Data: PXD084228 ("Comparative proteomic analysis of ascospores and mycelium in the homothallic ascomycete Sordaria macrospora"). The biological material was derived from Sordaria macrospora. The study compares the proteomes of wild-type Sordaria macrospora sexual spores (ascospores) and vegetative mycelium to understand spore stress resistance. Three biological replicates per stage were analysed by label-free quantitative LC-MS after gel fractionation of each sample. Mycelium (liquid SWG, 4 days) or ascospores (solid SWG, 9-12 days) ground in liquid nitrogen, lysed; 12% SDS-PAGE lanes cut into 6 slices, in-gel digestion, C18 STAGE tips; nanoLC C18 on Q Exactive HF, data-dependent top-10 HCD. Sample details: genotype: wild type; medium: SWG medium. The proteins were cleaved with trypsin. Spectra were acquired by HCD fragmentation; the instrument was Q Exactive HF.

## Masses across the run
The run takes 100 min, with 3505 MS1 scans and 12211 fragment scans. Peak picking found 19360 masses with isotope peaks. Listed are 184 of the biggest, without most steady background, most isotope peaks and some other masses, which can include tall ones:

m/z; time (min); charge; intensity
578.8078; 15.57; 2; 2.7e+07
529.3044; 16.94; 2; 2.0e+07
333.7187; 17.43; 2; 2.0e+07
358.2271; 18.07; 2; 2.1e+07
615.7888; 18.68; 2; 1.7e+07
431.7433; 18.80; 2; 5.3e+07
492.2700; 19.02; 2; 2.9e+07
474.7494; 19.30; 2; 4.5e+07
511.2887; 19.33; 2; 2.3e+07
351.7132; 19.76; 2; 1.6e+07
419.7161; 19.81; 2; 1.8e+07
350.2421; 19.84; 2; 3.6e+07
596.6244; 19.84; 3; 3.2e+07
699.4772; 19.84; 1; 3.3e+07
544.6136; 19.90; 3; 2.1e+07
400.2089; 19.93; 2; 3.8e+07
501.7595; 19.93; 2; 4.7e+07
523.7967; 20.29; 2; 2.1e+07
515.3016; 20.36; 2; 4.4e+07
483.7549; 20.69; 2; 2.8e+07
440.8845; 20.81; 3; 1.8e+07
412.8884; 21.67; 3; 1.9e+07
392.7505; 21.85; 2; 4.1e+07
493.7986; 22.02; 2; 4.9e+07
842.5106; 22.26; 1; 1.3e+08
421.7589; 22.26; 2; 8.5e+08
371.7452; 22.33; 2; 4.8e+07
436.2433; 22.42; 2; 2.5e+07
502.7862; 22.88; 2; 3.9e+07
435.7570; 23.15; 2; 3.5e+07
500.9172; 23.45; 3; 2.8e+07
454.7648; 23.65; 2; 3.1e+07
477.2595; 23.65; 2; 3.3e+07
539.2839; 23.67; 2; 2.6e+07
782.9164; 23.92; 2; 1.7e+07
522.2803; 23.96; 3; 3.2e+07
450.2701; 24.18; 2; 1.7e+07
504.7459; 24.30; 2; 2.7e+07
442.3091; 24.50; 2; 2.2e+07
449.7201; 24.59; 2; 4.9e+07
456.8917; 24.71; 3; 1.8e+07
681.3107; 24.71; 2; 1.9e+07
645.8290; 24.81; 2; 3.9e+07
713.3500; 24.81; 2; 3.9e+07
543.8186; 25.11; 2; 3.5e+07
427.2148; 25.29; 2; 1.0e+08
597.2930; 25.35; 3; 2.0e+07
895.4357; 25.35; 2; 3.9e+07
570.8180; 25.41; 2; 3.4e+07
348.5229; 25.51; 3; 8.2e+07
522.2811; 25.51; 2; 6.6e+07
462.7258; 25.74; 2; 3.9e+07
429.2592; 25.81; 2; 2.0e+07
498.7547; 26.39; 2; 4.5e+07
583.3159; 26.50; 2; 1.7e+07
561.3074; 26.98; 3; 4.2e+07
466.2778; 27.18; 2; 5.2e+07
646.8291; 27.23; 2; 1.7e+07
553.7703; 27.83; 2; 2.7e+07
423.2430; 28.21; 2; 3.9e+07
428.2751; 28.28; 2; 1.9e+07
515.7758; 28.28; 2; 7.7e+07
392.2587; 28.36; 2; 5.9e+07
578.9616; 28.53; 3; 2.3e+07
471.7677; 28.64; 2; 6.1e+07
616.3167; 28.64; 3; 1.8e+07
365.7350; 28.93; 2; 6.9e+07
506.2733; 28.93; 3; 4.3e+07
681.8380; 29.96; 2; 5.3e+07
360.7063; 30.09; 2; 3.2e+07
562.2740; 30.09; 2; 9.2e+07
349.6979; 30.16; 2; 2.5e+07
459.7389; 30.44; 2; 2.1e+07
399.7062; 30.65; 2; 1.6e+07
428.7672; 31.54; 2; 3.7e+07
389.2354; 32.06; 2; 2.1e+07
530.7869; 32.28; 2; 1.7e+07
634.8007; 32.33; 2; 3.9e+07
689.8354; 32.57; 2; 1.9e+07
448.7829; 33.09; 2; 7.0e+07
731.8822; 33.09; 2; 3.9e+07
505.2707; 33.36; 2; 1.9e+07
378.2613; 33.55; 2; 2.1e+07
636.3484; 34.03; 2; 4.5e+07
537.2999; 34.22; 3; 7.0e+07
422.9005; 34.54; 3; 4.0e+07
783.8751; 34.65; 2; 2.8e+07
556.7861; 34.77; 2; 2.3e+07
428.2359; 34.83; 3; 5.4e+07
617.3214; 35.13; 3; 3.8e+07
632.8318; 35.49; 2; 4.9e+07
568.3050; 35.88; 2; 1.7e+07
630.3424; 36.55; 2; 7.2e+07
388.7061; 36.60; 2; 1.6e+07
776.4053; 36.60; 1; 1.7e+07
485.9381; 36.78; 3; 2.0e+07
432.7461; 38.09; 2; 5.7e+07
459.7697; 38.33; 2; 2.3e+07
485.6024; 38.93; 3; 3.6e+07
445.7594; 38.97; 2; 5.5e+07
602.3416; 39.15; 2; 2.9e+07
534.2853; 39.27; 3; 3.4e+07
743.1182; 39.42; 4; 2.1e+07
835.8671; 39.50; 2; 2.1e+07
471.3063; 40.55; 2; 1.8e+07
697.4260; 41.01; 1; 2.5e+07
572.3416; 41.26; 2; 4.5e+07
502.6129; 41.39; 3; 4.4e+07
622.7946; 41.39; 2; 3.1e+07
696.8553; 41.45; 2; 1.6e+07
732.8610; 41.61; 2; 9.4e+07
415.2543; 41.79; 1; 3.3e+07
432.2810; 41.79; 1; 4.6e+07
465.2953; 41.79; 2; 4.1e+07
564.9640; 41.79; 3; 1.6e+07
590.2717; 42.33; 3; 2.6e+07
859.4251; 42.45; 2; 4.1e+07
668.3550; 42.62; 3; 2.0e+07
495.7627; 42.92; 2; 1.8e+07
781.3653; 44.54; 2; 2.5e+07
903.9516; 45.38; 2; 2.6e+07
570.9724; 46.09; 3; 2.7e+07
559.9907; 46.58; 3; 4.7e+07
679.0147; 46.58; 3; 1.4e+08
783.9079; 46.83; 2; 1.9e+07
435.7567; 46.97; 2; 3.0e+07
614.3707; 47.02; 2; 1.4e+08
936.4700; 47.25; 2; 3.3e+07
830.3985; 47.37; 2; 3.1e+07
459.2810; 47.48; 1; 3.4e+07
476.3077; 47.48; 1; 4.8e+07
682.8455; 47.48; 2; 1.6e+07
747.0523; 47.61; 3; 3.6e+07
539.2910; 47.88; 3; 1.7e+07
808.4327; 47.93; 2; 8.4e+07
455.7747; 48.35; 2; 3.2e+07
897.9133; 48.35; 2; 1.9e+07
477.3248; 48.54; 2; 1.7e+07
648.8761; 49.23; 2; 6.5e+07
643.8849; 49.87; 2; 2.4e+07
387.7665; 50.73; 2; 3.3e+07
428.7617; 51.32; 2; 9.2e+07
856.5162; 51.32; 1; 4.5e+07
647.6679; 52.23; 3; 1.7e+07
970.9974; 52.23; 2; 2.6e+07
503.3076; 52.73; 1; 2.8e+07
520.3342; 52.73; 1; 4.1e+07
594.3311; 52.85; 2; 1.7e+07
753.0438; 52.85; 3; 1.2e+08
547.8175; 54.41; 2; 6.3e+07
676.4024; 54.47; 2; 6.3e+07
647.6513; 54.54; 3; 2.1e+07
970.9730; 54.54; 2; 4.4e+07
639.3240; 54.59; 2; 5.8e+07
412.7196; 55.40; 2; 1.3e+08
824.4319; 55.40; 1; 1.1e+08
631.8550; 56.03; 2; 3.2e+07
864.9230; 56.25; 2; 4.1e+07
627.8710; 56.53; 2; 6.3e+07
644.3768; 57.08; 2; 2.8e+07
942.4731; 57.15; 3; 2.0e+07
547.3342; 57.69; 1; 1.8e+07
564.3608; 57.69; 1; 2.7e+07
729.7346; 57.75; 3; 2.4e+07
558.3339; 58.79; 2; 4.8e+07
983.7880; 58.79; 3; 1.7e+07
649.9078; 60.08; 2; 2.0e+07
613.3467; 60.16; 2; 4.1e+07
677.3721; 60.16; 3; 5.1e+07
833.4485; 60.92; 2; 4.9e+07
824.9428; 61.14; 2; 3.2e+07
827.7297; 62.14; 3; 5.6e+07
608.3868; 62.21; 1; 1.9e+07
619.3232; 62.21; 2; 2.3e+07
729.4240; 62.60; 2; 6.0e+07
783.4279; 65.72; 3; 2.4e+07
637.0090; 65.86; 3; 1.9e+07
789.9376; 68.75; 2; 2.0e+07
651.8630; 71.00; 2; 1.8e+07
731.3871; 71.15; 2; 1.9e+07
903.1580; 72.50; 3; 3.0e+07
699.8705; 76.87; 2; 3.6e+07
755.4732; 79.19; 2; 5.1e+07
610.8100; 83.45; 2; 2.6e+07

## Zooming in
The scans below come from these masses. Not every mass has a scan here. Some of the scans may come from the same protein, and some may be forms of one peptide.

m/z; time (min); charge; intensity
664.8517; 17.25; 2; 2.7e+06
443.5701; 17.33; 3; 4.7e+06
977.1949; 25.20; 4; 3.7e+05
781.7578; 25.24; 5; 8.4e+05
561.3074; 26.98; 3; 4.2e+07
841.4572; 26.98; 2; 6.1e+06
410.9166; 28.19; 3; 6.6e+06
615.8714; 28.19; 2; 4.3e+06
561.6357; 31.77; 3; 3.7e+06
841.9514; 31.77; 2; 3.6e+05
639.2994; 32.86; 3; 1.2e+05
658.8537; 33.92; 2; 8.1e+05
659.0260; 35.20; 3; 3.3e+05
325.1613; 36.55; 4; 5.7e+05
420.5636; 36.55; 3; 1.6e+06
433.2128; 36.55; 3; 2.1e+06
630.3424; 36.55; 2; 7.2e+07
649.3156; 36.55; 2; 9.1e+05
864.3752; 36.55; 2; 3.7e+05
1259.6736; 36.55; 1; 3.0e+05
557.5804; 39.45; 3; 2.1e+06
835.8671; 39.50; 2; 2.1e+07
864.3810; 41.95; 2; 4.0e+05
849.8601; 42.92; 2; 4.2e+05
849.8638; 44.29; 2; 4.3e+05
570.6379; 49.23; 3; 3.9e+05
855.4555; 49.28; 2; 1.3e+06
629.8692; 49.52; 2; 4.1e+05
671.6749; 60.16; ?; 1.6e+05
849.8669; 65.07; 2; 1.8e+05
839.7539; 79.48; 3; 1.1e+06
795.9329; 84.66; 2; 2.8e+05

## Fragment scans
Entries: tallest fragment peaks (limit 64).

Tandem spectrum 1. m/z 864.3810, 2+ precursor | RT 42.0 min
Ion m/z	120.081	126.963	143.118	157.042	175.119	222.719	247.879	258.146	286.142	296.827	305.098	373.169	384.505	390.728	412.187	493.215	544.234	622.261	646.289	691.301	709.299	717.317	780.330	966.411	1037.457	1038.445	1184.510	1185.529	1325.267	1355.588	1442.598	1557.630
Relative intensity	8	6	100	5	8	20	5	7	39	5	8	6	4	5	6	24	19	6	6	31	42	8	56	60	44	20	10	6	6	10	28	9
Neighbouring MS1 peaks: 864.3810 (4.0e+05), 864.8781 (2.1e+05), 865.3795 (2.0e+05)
Identified fragments:
mz,ion
143.118,a1
966.411,y8
780.330,y7
1037.457,y9
709.299,y6
286.142,b2
691.301,b6
1442.598,y13
493.215,y4
544.234,b5
1355.588,y12
1184.510,y10
1557.630,y14
120.081,immonium F
175.119,y1
258.146,a2
412.187,b4-18
622.261,y5
373.169,b3
Proposed peptide: (cam)-LDSGNFAWASEGC(cam)TR (moderate, 80%); LD(cam)SGNFAWASEGC(cam)TR (very weak, 10%)
From: 40S ribosomal protein S8 (SMACR_06264, A0A8S8ZEW7)

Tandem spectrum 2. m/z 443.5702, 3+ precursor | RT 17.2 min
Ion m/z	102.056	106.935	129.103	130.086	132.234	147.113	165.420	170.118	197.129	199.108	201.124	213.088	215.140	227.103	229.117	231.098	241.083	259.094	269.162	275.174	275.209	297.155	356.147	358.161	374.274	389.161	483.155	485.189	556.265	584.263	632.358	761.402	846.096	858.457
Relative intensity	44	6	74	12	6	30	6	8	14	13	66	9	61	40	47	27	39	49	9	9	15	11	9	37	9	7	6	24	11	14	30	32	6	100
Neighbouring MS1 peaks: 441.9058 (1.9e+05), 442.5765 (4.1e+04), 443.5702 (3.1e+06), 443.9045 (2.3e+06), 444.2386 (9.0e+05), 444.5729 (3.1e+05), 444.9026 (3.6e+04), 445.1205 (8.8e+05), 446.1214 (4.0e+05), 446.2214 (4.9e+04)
Identified fragments:
mz,ion
858.457,y7
129.103,y1-18
201.124,a2
259.094,EE internal
229.117,b2
102.056,immonium E
227.103,PE internal
241.083,EE-18 internal
358.161,b3
761.402,y6
632.358,y5
147.113,y1
231.098,EE-28 internal
485.189,PEEE internal
275.209,y2
199.108,PE-28 internal
130.086,y1-17
374.274,y3
356.147,PEE internal
Proposed peptide: VEELPEEEVKK (very strong, 99%)
From: Nascent polypeptide-associated complex subunit alpha (SMACR_01320, A0A8S8ZSP6)

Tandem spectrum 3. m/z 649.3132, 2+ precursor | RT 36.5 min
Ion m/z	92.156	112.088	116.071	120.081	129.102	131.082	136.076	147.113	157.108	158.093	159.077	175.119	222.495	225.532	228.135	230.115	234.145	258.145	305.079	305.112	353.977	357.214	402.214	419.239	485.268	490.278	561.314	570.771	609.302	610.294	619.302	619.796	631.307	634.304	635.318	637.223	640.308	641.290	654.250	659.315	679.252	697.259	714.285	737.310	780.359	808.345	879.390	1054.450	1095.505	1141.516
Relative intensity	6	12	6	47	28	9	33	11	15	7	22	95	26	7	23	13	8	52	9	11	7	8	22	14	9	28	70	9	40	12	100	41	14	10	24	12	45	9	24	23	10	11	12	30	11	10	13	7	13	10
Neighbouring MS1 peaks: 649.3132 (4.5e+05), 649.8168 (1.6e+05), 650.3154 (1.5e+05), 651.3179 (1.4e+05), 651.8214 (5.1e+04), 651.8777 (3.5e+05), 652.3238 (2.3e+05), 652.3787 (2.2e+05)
Identified fragments:
mz,ion
175.119,y1
561.314,y5
258.145,b3
120.081,immonium F
640.308,parent-18^2
737.310,b7
490.278,y4
228.135,VQ internal
402.214,y3-17
159.077,b2
157.108,y1-18
419.239,y3
879.390,b9
112.088,immonium R-17
714.285,y6
780.359,a8
697.259,y6-17
808.345,b8
485.268,b5
131.082,a2
357.214,b4
158.093,y1-17
Proposed peptide: SAVVQVDAAPFR with a calcium ion in place of two protons (+37.947 Da) (unlocalised) (strong, 90%)
From: 40S ribosomal protein S8 (SMACR_06264, A0A8S8ZEW7)

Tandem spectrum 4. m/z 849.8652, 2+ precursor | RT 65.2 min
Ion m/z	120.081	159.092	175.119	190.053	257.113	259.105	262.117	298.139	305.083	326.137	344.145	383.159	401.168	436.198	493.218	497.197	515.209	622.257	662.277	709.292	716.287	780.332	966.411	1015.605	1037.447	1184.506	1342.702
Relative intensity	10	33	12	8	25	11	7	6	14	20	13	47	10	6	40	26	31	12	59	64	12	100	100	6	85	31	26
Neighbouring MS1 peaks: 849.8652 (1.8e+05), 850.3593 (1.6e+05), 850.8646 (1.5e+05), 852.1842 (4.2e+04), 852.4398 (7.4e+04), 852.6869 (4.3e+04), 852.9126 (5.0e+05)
Identified fragments:
mz,ion
780.332,y7
966.411,y8
1037.447,y9
709.292,y6
662.277,b6
383.159,b4-18
493.218,y4
159.092,immonium W
1184.506,y10
515.209,b5
497.197,b5-18
257.113,b2
326.137,b3-18
344.145,b3
716.287,b7-17
175.119,y1
622.257,y5
259.105,SGN internal
120.081,immonium F
401.168,b4
262.117,NF internal
436.198,y3
Proposed peptide: (fo)-LDSGNFAWASEGC(cam)TR (strong, 90%)
From: 40S ribosomal protein S8 (SMACR_06264, A0A8S8ZEW7)

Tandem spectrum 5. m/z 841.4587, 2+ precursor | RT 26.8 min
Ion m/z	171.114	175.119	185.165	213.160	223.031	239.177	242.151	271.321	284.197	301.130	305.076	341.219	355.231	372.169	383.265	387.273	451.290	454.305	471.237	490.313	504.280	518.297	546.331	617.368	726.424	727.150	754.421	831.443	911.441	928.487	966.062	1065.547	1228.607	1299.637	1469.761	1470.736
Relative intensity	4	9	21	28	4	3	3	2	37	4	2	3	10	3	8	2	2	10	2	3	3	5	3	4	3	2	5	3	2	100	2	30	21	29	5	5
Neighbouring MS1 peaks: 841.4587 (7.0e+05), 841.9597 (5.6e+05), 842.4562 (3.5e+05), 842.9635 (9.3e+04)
Identified fragments:
mz,ion
928.487,y8
284.197,b3
1065.547,y9
1299.637,y11
213.160,b2
185.165,a2
1228.607,y10
454.305,b5
175.119,y1
383.265,b4
754.421,b7
1469.761,y13
617.368,b6
171.114,AV internal
301.130,YH internal
242.151,AVA internal
831.443,y7
372.169,AYH internal
387.273,y3
471.237,VAYH internal
Proposed peptide: VIAVAYHPSNNELVR (very strong, 99%)
From: 40S ribosomal protein S8 (SMACR_06264, A0A8S8ZEW7)

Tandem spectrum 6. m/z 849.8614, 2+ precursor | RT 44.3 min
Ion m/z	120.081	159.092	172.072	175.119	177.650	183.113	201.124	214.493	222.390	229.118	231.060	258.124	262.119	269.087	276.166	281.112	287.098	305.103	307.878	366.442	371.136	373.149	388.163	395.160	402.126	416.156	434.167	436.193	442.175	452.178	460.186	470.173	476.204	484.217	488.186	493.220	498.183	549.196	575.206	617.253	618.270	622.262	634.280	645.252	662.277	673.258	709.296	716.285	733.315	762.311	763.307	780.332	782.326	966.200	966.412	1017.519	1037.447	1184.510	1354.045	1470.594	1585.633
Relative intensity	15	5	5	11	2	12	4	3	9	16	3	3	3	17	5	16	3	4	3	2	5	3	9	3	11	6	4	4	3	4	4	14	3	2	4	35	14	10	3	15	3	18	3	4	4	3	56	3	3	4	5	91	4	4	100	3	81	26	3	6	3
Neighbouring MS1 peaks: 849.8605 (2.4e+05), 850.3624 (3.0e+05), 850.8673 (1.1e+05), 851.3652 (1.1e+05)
Same precursor as scan 4, but 21 min earlier. A modification may sit on another residue here, which would move the fragments between the two sites. Shared peaks include that scan's y3, y4, y5, y6, y7, y8, y9 and y10.
Identified fragments:
mz,ion
966.412,y8
780.332,y7
1037.447,y9
709.296,y6
493.220,y4
1184.510,y10
622.262,y5
269.087,S(fo)GN-18 internal
229.118,b2
120.081,immonium F
498.183,b5-17
402.126,DS(fo)GN internal
175.119,y1
1470.594,y13
159.092,immonium W
276.166,y2
172.072,GN internal
763.307,y7-17
645.252,b6-17
201.124,a2
434.167,S(fo)GNF internal
762.311,y7-18
662.277,b6
436.193,y3
716.285,b7-17
634.280,a6
258.124,AW internal
1585.633,y14
733.315,b7
287.098,S(fo)GN internal
231.060,DS(fo) internal
262.119,NF internal
Proposed peptide: LDS(fo)GNFAWASEGC(cam)TR (strong, 85%)
From: 40S ribosomal protein S8 (SMACR_06264, A0A8S8ZEW7)

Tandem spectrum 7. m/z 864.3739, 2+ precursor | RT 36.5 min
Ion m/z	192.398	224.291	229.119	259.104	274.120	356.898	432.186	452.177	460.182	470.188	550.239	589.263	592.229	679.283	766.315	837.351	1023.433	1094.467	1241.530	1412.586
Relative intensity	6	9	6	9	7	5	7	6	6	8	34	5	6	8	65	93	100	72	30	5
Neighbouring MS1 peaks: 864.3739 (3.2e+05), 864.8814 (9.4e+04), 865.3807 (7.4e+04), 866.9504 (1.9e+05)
Identified fragments: nothing assigned
Proposed peptide: no confident match

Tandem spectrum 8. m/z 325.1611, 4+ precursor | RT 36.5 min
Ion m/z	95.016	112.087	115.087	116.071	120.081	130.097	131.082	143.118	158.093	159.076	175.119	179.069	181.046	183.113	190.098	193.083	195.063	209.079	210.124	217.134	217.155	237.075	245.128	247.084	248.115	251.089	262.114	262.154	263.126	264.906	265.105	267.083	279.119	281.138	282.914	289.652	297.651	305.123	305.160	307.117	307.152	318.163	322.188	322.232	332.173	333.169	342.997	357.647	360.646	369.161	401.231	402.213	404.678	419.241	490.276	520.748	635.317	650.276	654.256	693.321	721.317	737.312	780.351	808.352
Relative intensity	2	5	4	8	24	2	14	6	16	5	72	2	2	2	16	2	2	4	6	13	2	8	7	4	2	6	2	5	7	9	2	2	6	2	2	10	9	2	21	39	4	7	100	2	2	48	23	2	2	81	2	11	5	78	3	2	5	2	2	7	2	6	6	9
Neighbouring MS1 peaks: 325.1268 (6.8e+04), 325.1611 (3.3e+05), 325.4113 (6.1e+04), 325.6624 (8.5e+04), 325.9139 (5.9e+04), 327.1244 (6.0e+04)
Same neutral mass as scan 3, at another charge and at about the same time. The peaks in common include scan 3's b2, b7, b8, y1, y3 and y4.
Identified fragments:
mz,ion
322.188,y2
419.241,y3
175.119,y1
120.081,immonium F
305.160,y2-17
158.093,y1-17
131.082,a2
217.134,PF-28 internal
402.213,y3-17
808.352,b8
245.128,PF internal
210.124,y3^2
737.312,b7
159.076,b2
112.087,immonium R-17
490.276,y4
401.231,y3-18
520.748,y9^2
357.647,y6^2
Proposed peptide: SAVVQVDAAPFR plus a calcium ion in place of two protons (+37.947 Da), site not determined (strong, 90%)
From: 40S ribosomal protein S8 (SMACR_06264, A0A8S8ZEW7)

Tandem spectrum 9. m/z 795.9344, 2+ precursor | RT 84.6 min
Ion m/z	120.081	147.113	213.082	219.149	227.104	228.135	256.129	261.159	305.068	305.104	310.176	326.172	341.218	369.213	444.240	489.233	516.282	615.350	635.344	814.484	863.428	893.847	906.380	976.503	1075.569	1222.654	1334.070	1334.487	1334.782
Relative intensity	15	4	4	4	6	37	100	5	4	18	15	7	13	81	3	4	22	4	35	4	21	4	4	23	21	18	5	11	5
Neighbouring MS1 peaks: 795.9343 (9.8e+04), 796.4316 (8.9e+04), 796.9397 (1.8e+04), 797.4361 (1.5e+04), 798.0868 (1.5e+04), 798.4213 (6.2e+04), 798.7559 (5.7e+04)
Identified fragments:
mz,ion
256.129,b2
369.213,b3
228.135,a2
635.344,y5
976.503,y8
516.282,b4
863.428,y7
1075.569,y9
1222.654,y10
120.081,immonium F
310.176,y2
341.218,a3
326.172,PEV internal
227.104,PE internal
261.159,LF internal
147.113,y1
489.233,PEVY internal
615.350,b5
Proposed peptide: (fo)-NILFVINNPEVYK (strong, 85%)
From: Nascent polypeptide-associated complex subunit alpha (SMACR_01320, A0A8S8ZSP6)

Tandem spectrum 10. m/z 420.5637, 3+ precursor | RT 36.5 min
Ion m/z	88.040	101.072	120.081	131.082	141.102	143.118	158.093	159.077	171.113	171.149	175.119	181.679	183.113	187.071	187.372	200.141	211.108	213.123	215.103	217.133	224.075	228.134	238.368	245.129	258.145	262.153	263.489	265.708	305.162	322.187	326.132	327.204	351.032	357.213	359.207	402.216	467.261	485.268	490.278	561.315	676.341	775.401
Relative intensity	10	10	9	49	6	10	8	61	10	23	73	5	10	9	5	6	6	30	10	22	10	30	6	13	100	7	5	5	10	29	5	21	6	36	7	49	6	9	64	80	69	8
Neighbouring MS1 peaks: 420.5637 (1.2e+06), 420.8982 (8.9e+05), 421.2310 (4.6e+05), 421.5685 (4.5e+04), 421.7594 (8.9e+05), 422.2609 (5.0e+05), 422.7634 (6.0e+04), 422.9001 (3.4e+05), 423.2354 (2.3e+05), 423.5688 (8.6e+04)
Relative to scan 3, this peptide measures about 37.94 Da lighter. Recurring here: that scan's b2, b3, b4, b5, y1, y4 and y5. Shifted by that mass: that scan's y6 to 676.341.
Identified fragments:
mz,ion
258.145,b3
561.315,y5
175.119,y1
676.341,y6
490.278,y4
159.077,b2
402.216,y3-17
131.082,a2
357.213,b4
228.134,VQ internal
322.187,y2
217.133,PF-28 internal
327.204,VVQ internal
245.129,PF internal
88.040,immonium D
215.103,VD internal
101.072,immonium Q
143.118,AV-28 internal
171.113,AV internal
305.162,y2-17
120.081,immonium F
485.268,b5
187.071,DA internal
158.093,y1-17
775.401,y7
467.261,b5-18
200.141,VQ-28 internal
Proposed peptide: SAVVQVDAAPFR (very strong, 99%)
From: 40S ribosomal protein S8 (SMACR_06264, A0A8S8ZEW7)

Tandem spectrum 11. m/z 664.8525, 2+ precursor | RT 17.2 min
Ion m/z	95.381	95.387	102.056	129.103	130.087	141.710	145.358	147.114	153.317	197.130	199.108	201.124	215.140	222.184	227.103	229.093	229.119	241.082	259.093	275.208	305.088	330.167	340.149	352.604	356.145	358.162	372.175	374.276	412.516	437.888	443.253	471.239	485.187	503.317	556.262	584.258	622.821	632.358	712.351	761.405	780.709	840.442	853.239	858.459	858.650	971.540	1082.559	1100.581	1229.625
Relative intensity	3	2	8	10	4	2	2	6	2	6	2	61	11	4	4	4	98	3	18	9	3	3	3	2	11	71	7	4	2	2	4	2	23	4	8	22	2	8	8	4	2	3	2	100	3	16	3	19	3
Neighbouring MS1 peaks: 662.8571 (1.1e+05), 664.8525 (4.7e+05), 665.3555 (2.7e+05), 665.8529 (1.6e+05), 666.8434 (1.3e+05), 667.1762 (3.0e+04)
Same neutral mass as scan 2, at another charge and at about the same time. Shared peaks include that scan's b2, b3, y1, y2, y3, y5, y6 and y7.
Identified fragments:
mz,ion
858.459,y7
229.119,b2
358.162,b3
201.124,a2
485.187,PEEE internal
584.258,PEEEV internal
1100.581,y9
259.093,EE internal
971.540,y8
356.145,PEE internal
129.103,y1-18
275.208,y2
712.351,PEEEVK internal
632.358,y5
102.056,immonium E
372.175,EEL internal
147.114,y1
374.276,y3
761.405,y6
227.103,PE internal
130.087,y1-17
503.317,y4
443.253,a4
840.442,y7-18
330.167,a3
340.149,b3-18
241.082,EE-18 internal
1229.625,y10
199.108,PE-28 internal
471.239,b4
Proposed peptide: VEELPEEEVKK (very strong, 99%)
From: Nascent polypeptide-associated complex subunit alpha (SMACR_01320, A0A8S8ZSP6)

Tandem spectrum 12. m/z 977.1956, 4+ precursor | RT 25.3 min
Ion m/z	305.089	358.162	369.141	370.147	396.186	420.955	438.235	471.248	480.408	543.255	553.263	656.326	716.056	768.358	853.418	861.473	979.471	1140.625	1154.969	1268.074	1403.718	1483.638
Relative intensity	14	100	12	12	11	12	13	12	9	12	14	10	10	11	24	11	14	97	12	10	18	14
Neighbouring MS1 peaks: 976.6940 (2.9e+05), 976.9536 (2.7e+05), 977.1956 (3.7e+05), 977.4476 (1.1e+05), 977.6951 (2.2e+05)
Identified fragments:
mz,ion
358.162,b3
1483.638,y13
471.248,b4
1154.969,y21^2
656.326,b6
Proposed peptide: IEDLNASAQAAAAQQLASQSAEHDHAGHSHEHEEEGK picked at isotope +2 (weak, 40%)
From: Nascent polypeptide-associated complex subunit alpha (SMACR_01320, A0A8S8ZSP6), if the peptide is right

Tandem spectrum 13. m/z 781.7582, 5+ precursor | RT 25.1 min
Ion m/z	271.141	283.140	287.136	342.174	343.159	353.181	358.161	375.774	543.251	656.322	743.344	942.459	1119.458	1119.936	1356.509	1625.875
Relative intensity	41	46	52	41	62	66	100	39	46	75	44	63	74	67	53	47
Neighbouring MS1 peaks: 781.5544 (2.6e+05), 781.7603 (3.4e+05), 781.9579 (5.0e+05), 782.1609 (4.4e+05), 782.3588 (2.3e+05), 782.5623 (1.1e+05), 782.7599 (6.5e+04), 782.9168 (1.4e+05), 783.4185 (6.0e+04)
Identified fragments:
mz,ion
358.161,b3
656.322,b6
1119.458,y20^2
942.459,b9
343.159,DLN internal
287.136,SAQ internal
743.344,b7
342.174,AQAA internal
271.141,AQA internal
Proposed peptide: IEDLNASAQAAAAQQLASQSAEHDHAGHSHEHEEEGK picked at isotope +1 (weak, 55%)
From: Nascent polypeptide-associated complex subunit alpha (SMACR_01320, A0A8S8ZSP6), if the peptide is right

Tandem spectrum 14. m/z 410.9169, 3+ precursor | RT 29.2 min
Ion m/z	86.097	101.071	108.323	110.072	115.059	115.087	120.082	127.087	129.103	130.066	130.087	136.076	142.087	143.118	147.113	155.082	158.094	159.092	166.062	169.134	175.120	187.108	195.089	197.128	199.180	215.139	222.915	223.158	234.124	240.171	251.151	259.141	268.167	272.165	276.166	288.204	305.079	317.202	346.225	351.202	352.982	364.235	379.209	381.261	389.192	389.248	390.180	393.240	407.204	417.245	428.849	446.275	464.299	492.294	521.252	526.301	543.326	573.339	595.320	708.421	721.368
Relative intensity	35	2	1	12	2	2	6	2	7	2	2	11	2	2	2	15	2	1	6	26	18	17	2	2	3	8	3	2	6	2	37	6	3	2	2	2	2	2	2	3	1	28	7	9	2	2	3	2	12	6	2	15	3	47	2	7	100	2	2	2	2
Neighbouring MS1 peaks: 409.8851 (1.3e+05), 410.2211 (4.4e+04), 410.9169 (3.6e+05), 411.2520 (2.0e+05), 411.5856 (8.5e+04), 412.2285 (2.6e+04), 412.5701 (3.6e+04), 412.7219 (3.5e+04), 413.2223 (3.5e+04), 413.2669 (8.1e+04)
Identified fragments:
mz,ion
543.326,y5
492.294,b4
251.151,b2
86.097,immonium L/I
364.235,b3
169.134,PV-28 internal
175.120,y1
446.275,y4
155.082,PG internal
110.072,immonium H
215.139,IT internal
526.301,y5-17
379.209,HLQ internal
259.141,y2-17
464.299,a4
268.167,PGI internal
351.202,PVPG internal
346.225,b3-18
158.094,y1-17
276.166,y2
272.165,y5^2
197.128,PV internal
101.071,immonium Q
127.087,PG-28 internal
223.158,a2
393.240,b7^2
389.248,y3
Proposed peptide: LHLQPVPGITR (very strong, 99%)
From: Nascent polypeptide-associated complex subunit alpha (SMACR_01320, A0A8S8ZSP6)

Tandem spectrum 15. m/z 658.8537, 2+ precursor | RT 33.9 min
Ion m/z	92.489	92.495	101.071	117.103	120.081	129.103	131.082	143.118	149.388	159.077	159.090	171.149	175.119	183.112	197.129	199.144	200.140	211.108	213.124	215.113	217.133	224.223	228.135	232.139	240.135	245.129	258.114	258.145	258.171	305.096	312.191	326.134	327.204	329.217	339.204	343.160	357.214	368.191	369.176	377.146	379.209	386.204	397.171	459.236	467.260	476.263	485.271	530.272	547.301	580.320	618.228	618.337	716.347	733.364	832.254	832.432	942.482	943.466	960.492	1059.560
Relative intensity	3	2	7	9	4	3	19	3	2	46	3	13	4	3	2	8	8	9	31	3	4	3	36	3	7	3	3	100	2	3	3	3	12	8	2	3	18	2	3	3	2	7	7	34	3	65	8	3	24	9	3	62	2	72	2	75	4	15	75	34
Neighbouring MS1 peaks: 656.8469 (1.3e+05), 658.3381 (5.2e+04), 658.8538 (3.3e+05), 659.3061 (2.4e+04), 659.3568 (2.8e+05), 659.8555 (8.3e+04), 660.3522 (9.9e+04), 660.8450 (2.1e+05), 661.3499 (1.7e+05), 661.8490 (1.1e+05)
Identified fragments: nothing assigned
Proposed peptide: unidentified

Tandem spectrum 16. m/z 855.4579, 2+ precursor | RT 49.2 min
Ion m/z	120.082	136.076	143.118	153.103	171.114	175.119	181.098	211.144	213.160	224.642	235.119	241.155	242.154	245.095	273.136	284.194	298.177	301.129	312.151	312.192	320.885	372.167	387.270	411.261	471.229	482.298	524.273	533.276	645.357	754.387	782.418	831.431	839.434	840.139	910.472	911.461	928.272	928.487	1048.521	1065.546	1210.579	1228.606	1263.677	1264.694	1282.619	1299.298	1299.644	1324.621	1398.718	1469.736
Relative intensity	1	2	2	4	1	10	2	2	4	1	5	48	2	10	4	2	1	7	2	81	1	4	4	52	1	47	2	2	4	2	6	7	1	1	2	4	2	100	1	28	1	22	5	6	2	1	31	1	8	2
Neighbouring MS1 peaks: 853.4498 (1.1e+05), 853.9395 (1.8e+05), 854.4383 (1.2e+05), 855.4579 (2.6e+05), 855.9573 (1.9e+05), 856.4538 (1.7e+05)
Relative to scan 5, the neutral mass is about 28.00 Da heavier. The peaks in common include that scan's y1, y3, y7, y8, y9, y10 and y11. Shifted by that mass: scan 5's b2 to 241.155, b3 to 312.192, b4 to 411.261, b5 to 482.298, b6 to 645.357.
Identified fragments:
mz,ion
928.487,y8
312.192,b3
411.261,b4
241.155,b2
482.298,b5
1299.644,y11
1065.546,y9
1228.606,y10
175.119,y1
1398.718,y12
831.431,y7
301.129,YH internal
782.418,b7
235.119,HP internal
387.270,y3
213.160,a2
372.167,AYH internal
645.357,b6
273.136,YH-28 internal
911.461,y8-17
136.076,immonium Y
533.276,y9^2
143.118,AV-28 internal
910.472,y8-18
524.273,y9-18^2
1282.619,y11-17
284.194,a3
1048.521,y9-17
171.114,AV internal
Proposed peptide: (fo)-VIAVAYHPSNNELVR (strong, 90%)
From: 40S ribosomal protein S8 (SMACR_06264, A0A8S8ZEW7)

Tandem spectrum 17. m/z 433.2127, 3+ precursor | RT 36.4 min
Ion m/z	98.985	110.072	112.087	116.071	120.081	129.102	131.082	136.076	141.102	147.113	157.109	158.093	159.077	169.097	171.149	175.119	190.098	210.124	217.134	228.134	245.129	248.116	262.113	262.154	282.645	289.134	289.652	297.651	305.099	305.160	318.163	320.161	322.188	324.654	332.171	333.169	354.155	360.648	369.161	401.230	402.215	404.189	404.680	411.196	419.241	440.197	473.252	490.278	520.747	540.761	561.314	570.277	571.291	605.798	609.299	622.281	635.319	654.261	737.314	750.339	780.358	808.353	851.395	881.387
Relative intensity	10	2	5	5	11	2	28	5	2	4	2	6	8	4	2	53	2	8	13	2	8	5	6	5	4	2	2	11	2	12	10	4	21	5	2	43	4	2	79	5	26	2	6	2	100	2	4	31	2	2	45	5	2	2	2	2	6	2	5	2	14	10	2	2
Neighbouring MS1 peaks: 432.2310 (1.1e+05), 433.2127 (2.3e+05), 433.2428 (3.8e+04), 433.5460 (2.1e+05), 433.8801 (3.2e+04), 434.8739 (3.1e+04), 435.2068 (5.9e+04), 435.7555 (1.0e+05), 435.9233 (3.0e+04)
Same neutral mass as scan 8, at another charge and at about the same time. Shared peaks include scan 8's b7, b8, y1, y2, y3, y3^2, y4 and y9^2.
Identified fragments:
mz,ion
419.241,y3
175.119,y1
561.314,y5
490.278,y4
131.082,a2
402.215,y3-17
322.188,y2
780.358,a8
217.134,PF-28 internal
305.160,y2-17
120.081,immonium F
808.353,b8
210.124,y3^2
245.129,PF internal
159.077,b2
158.093,y1-17
112.087,immonium R-17
737.314,b7
401.230,y3-18
570.277,y10^2
473.252,y4-17
169.097,AP internal
605.798,y11^2
520.747,y9^2
228.134,VQ internal
141.102,AP-28 internal
157.109,y1-18
Proposed peptide: SAVVQVDAAPFR, carrying a calcium ion in place of two protons (+37.947 Da) at an undetermined site (strong, 90%)
From: 40S ribosomal protein S8 (SMACR_06264, A0A8S8ZEW7)

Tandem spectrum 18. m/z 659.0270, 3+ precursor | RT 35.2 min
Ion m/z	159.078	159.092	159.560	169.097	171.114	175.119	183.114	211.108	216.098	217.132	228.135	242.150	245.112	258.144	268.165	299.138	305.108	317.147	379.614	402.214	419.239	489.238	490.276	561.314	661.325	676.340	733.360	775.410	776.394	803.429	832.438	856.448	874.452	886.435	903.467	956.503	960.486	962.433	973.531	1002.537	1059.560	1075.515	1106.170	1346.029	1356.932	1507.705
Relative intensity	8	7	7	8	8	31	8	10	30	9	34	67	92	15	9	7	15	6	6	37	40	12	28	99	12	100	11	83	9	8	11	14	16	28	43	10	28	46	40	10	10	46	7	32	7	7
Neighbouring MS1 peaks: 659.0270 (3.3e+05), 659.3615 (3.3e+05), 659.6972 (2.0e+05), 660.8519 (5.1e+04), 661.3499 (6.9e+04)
Against scan 10, this peptide measures about 715.39 Da heavier. The peaks in common include scan 10's y1, y4, y5, y6 and y7. Shifted by that mass: that scan's b2 to 874.452 (b8 here), b3 to 973.531 (b9 here).
Identified fragments:
mz,ion
676.340,y6
561.314,y5
775.410,y7
903.467,y8
973.531,b9
419.239,y3
402.214,b7^2
228.135,VQ internal
175.119,y1
216.098,b2
490.276,y4
886.435,y8-17
874.452,b8
258.144,SAV internal
856.448,b8-18
956.503,b9-17
1002.537,y9
803.429,b7
159.078,SA internal
169.097,AP internal
171.114,AV internal
299.138,b3-18
317.147,b3
Proposed peptide: TNTLTK(cam)SAVVQVDAAPFR (moderate, 70%)
From: 40S ribosomal protein S8 (SMACR_06264, A0A8S8ZEW7), if the peptide is right

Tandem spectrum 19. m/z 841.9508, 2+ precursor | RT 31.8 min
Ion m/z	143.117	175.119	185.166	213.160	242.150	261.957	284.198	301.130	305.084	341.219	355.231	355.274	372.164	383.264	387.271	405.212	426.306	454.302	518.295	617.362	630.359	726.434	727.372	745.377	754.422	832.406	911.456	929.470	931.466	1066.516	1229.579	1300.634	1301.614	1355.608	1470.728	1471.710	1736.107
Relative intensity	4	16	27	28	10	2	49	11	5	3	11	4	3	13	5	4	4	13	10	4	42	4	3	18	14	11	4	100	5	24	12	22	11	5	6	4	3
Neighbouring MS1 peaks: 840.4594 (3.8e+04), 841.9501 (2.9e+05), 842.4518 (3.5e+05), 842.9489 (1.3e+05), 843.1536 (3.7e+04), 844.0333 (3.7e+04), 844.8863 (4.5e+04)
Relative to scan 5, this peptide measures about 0.98 Da heavier. Shared peaks include that scan's b2, b3, b4, b5, b6, b7, y1 and y3. Shifted by that mass: that scan's y8 to 929.470, y9 to 1066.516, y10 to 1229.579, y11 to 1300.634, y13 to 1470.728.
Identified fragments:
mz,ion
929.470,y8
284.198,b3
630.359,y5
213.160,b2
185.166,a2
1066.516,y9
1300.634,y11
745.377,y6
175.119,y1
754.422,b7
383.264,b4
454.302,b5
1229.579,y10
832.406,y7
355.231,IAVA internal
301.130,YH internal
242.150,AVA internal
1470.728,y13
387.271,y3
617.362,b6
405.212,AVAY internal
426.306,a5
911.456,y8-18
372.164,AYH internal
727.372,y6-18
Proposed peptide: VIAVAYHPSN(deam)NELVR (strong, 95%)
From: 40S ribosomal protein S8 (SMACR_06264, A0A8S8ZEW7)

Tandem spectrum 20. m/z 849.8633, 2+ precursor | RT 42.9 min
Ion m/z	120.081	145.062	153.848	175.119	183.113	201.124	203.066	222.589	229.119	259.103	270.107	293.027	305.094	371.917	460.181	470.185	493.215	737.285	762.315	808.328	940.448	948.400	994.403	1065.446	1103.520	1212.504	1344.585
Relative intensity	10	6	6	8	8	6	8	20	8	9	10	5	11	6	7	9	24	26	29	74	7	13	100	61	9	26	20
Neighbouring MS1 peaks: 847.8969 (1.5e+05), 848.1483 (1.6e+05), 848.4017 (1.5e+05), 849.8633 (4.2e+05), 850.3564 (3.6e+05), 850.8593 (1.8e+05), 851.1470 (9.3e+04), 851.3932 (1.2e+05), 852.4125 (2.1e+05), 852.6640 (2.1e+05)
The same precursor as scan 6. A modification may sit on another residue here, which would move the fragments between the two sites. Shared peaks include scan 6's b2, y1 and y4.
Identified fragments:
mz,ion
994.403,y8
808.328,y7
1065.446,y9
737.285,y6
1212.504,y10
493.215,y4
120.081,immonium F
470.185,b5-17
259.103,SGN internal
229.119,b2
203.066,DS internal
175.119,y1
201.124,a2
145.062,SG internal
Proposed peptide: LDSGNFAWAS(fo)EGC(cam)TR (strong, 85%)
From: 40S ribosomal protein S8 (SMACR_06264, A0A8S8ZEW7)

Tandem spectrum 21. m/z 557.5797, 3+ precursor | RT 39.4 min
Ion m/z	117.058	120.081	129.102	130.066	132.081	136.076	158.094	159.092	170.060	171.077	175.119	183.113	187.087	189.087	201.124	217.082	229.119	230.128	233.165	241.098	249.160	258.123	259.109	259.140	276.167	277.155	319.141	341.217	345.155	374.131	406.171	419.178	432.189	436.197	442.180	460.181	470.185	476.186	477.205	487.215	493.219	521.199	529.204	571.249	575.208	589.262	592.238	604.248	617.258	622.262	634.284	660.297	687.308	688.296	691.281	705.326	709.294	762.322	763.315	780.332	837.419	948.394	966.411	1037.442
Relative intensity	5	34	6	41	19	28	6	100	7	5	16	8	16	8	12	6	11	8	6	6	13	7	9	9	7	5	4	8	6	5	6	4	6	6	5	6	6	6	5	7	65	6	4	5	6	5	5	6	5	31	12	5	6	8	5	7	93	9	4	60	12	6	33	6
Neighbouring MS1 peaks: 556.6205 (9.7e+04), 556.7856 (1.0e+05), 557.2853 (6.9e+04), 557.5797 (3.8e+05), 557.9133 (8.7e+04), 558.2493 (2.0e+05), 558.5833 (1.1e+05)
Compared with scan 6, this peptide measures about 27.99 Da lighter. Recurring here: that scan's y2, y3, y4, y5, y6, y7, y8 and y9. Shifted by that mass: that scan's b6 to 634.284, b7 to 705.326.
Identified fragments:
mz,ion
159.092,immonium W
709.294,y6
493.219,y4
780.332,y7
120.081,immonium F
966.411,y8
622.262,y5
175.119,y1
634.284,b6
201.124,a2
229.119,b2
762.322,y7-18
259.140,y2-17
189.087,SE-28 internal
688.296,b7-17
230.128,AW-28 internal
276.167,y2
705.326,b7
258.123,AW internal
487.215,b5
158.094,y1-17
470.185,b5-17
217.082,SE internal
948.394,y8-18
345.155,WAS internal
1037.442,y9
406.171,SGNF internal
604.248,y5-18
687.308,b7-18
436.197,y3
374.131,DSGN internal
691.281,y6-18
617.258,b6-17
319.141,GNF internal
Proposed peptide: LDSGNFAWASEGC(cam)TR (very strong, 99%)
From: 40S ribosomal protein S8 (SMACR_06264, A0A8S8ZEW7)

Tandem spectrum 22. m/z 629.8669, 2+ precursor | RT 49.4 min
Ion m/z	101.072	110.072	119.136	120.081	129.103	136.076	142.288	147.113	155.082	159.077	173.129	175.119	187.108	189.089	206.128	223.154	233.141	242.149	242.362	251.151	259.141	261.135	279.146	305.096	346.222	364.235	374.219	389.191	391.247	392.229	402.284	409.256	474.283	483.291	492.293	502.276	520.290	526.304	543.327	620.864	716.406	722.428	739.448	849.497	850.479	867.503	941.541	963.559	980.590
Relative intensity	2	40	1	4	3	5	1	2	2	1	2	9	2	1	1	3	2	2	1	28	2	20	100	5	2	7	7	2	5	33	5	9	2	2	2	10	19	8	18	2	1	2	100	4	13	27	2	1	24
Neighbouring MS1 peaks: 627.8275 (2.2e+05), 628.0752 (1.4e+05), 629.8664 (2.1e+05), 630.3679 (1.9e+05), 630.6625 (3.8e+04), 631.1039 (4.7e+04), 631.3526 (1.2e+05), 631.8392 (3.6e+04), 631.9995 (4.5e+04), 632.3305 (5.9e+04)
Compared with scan 14, this peptide measures about 27.99 Da heavier. Recurring here: scan 14's y1 and y5. Shifted by that mass: scan 14's b2 to 279.146, b3 to 392.229, b4 to 520.290.
Identified fragments:
mz,ion
279.146,b2
739.448,y7
110.072,immonium H
392.229,b3
251.151,a2
867.503,y8
980.590,y9
261.135,b2-18
520.290,b4
543.327,y5
850.479,y8-17
502.276,b4-18
175.119,y1
526.304,y5-17
374.219,b3-18
364.235,a3
849.497,y8-18
259.141,y2-17
155.082,PG internal
242.149,LQ internal
492.293,b9^2
101.072,immonium Q
722.428,y7-17
620.864,parent-18^2
963.559,y9-17
716.406,b6
Proposed peptide: (fo)-LHLQPVPGITR (moderate, 80%)
From: Nascent polypeptide-associated complex subunit alpha (SMACR_01320, A0A8S8ZSP6), if the peptide is right

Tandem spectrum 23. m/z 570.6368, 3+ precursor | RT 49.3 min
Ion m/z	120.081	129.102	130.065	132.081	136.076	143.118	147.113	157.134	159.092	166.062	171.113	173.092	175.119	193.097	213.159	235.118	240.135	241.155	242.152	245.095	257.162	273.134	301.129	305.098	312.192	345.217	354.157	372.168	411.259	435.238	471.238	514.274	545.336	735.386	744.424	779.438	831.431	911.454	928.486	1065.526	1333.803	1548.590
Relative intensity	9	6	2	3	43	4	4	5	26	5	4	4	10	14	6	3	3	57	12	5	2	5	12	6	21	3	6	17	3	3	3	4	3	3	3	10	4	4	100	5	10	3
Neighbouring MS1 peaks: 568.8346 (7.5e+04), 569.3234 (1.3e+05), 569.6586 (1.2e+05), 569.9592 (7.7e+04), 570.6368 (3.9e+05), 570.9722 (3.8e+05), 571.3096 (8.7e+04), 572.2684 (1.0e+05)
The same neutral mass as scan 16, in a different charge state and at about the same time. Shared peaks include scan 16's b2, b3, b4, y1, y7 and y8.
Identified fragments:
mz,ion
928.486,y8
241.155,b2
136.076,immonium Y
312.192,b3
372.168,AYH internal
242.152,AVA internal
301.129,YH internal
175.119,y1
213.159,a2
273.134,YH-28 internal
911.454,y8-17
143.118,AV-28 internal
171.113,AV internal
831.431,y7
411.259,b4
735.386,y13^2
471.238,VAYH internal
235.118,HP internal
257.162,y2-17
Proposed peptide: (fo)-VIAVAYHPSNNELVR (strong, 85%)
From: 40S ribosomal protein S8 (SMACR_06264, A0A8S8ZEW7)

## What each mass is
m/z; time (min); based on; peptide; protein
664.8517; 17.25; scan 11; VEELPEEEVKK; Nascent polypeptide-associated complex subunit alpha (A0A8S8ZSP6)
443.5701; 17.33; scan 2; VEELPEEEVKK; Nascent polypeptide-associated complex subunit alpha (A0A8S8ZSP6)
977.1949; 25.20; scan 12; IEDLNASAQAAAAQQLASQSAEHDHAGHSHEHEEEGK picked at isotope +2 (only a guess); Nascent polypeptide-associated complex subunit alpha (A0A8S8ZSP6), if the peptide is right
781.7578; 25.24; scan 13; IEDLNASAQAAAAQQLASQSAEHDHAGHSHEHEEEGK picked at isotope +1 (uncertain); Nascent polypeptide-associated complex subunit alpha (A0A8S8ZSP6), if the peptide is right
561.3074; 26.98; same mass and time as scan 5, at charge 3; VIAVAYHPSNNELVR; 40S ribosomal protein S8 (A0A8S8ZEW7)
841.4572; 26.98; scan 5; VIAVAYHPSNNELVR; 40S ribosomal protein S8 (A0A8S8ZEW7)
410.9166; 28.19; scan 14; LHLQPVPGITR; Nascent polypeptide-associated complex subunit alpha (A0A8S8ZSP6)
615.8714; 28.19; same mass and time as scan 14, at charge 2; LHLQPVPGITR; Nascent polypeptide-associated complex subunit alpha (A0A8S8ZSP6)
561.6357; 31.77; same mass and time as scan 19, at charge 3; VIAVAYHPSN(deam)NELVR; 40S ribosomal protein S8 (A0A8S8ZEW7)
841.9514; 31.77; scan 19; VIAVAYHPSN(deam)NELVR; 40S ribosomal protein S8 (A0A8S8ZEW7)
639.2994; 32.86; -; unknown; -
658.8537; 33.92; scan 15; unknown; -
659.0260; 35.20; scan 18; TNTLTK(cam)SAVVQVDAAPFR (uncertain); 40S ribosomal protein S8 (A0A8S8ZEW7), if the peptide is right
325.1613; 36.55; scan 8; SAVVQVDAAPFR with a calcium ion in place of two protons (+37.947 Da) (unlocalised); 40S ribosomal protein S8 (A0A8S8ZEW7)
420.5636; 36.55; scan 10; SAVVQVDAAPFR; 40S ribosomal protein S8 (A0A8S8ZEW7)
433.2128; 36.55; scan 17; SAVVQVDAAPFR and a calcium ion in place of two protons (+37.947 Da), position not fixed by the fragments; 40S ribosomal protein S8 (A0A8S8ZEW7)
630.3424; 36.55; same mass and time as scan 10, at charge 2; SAVVQVDAAPFR; 40S ribosomal protein S8 (A0A8S8ZEW7)
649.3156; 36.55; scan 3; SAVVQVDAAPFR, carrying a calcium ion in place of two protons (+37.947 Da) at an undetermined site; 40S ribosomal protein S8 (A0A8S8ZEW7)
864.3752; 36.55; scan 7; unknown; -
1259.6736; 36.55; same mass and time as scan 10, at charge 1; SAVVQVDAAPFR; 40S ribosomal protein S8 (A0A8S8ZEW7)
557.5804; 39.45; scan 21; LDSGNFAWASEGC(cam)TR; 40S ribosomal protein S8 (A0A8S8ZEW7)
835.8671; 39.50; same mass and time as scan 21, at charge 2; LDSGNFAWASEGC(cam)TR; 40S ribosomal protein S8 (A0A8S8ZEW7)
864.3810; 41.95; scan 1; (cam)-LDSGNFAWASEGC(cam)TR (site uncertain); 40S ribosomal protein S8 (A0A8S8ZEW7)
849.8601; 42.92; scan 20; LDSGNFAWAS(fo)EGC(cam)TR; 40S ribosomal protein S8 (A0A8S8ZEW7)
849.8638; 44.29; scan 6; LDS(fo)GNFAWASEGC(cam)TR; 40S ribosomal protein S8 (A0A8S8ZEW7)
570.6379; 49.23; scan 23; (fo)-VIAVAYHPSNNELVR; 40S ribosomal protein S8 (A0A8S8ZEW7)
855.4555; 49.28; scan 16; (fo)-VIAVAYHPSNNELVR; 40S ribosomal protein S8 (A0A8S8ZEW7)
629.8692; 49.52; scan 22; (fo)-LHLQPVPGITR (uncertain); Nascent polypeptide-associated complex subunit alpha (A0A8S8ZSP6), if the peptide is right
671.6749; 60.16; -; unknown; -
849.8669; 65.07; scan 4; (fo)-LDSGNFAWASEGC(cam)TR; 40S ribosomal protein S8 (A0A8S8ZEW7)
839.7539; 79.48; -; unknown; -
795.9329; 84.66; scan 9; (fo)-NILFVINNPEVYK; Nascent polypeptide-associated complex subunit alpha (A0A8S8ZSP6)

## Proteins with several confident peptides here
- Scans 1, 3, 4, 5, 6, 8, 10, 16, 17, 19, 20, 21 and 23: 3 peptides of 40S ribosomal protein S8 (SMACR_06264, A0A8S8ZEW7). These scans cover residues 60-74, 78-92 and 99-110 of its 202 residues. Scan 18 may belong here too.
- Scans 2, 9, 11 and 14: 3 peptides of Nascent polypeptide-associated complex subunit alpha (SMACR_01320, A0A8S8ZSP6). These scans cover residues 6-16, 62-72 and 80-92 of its 200 residues. Scans 12, 13 and 22 may belong here too.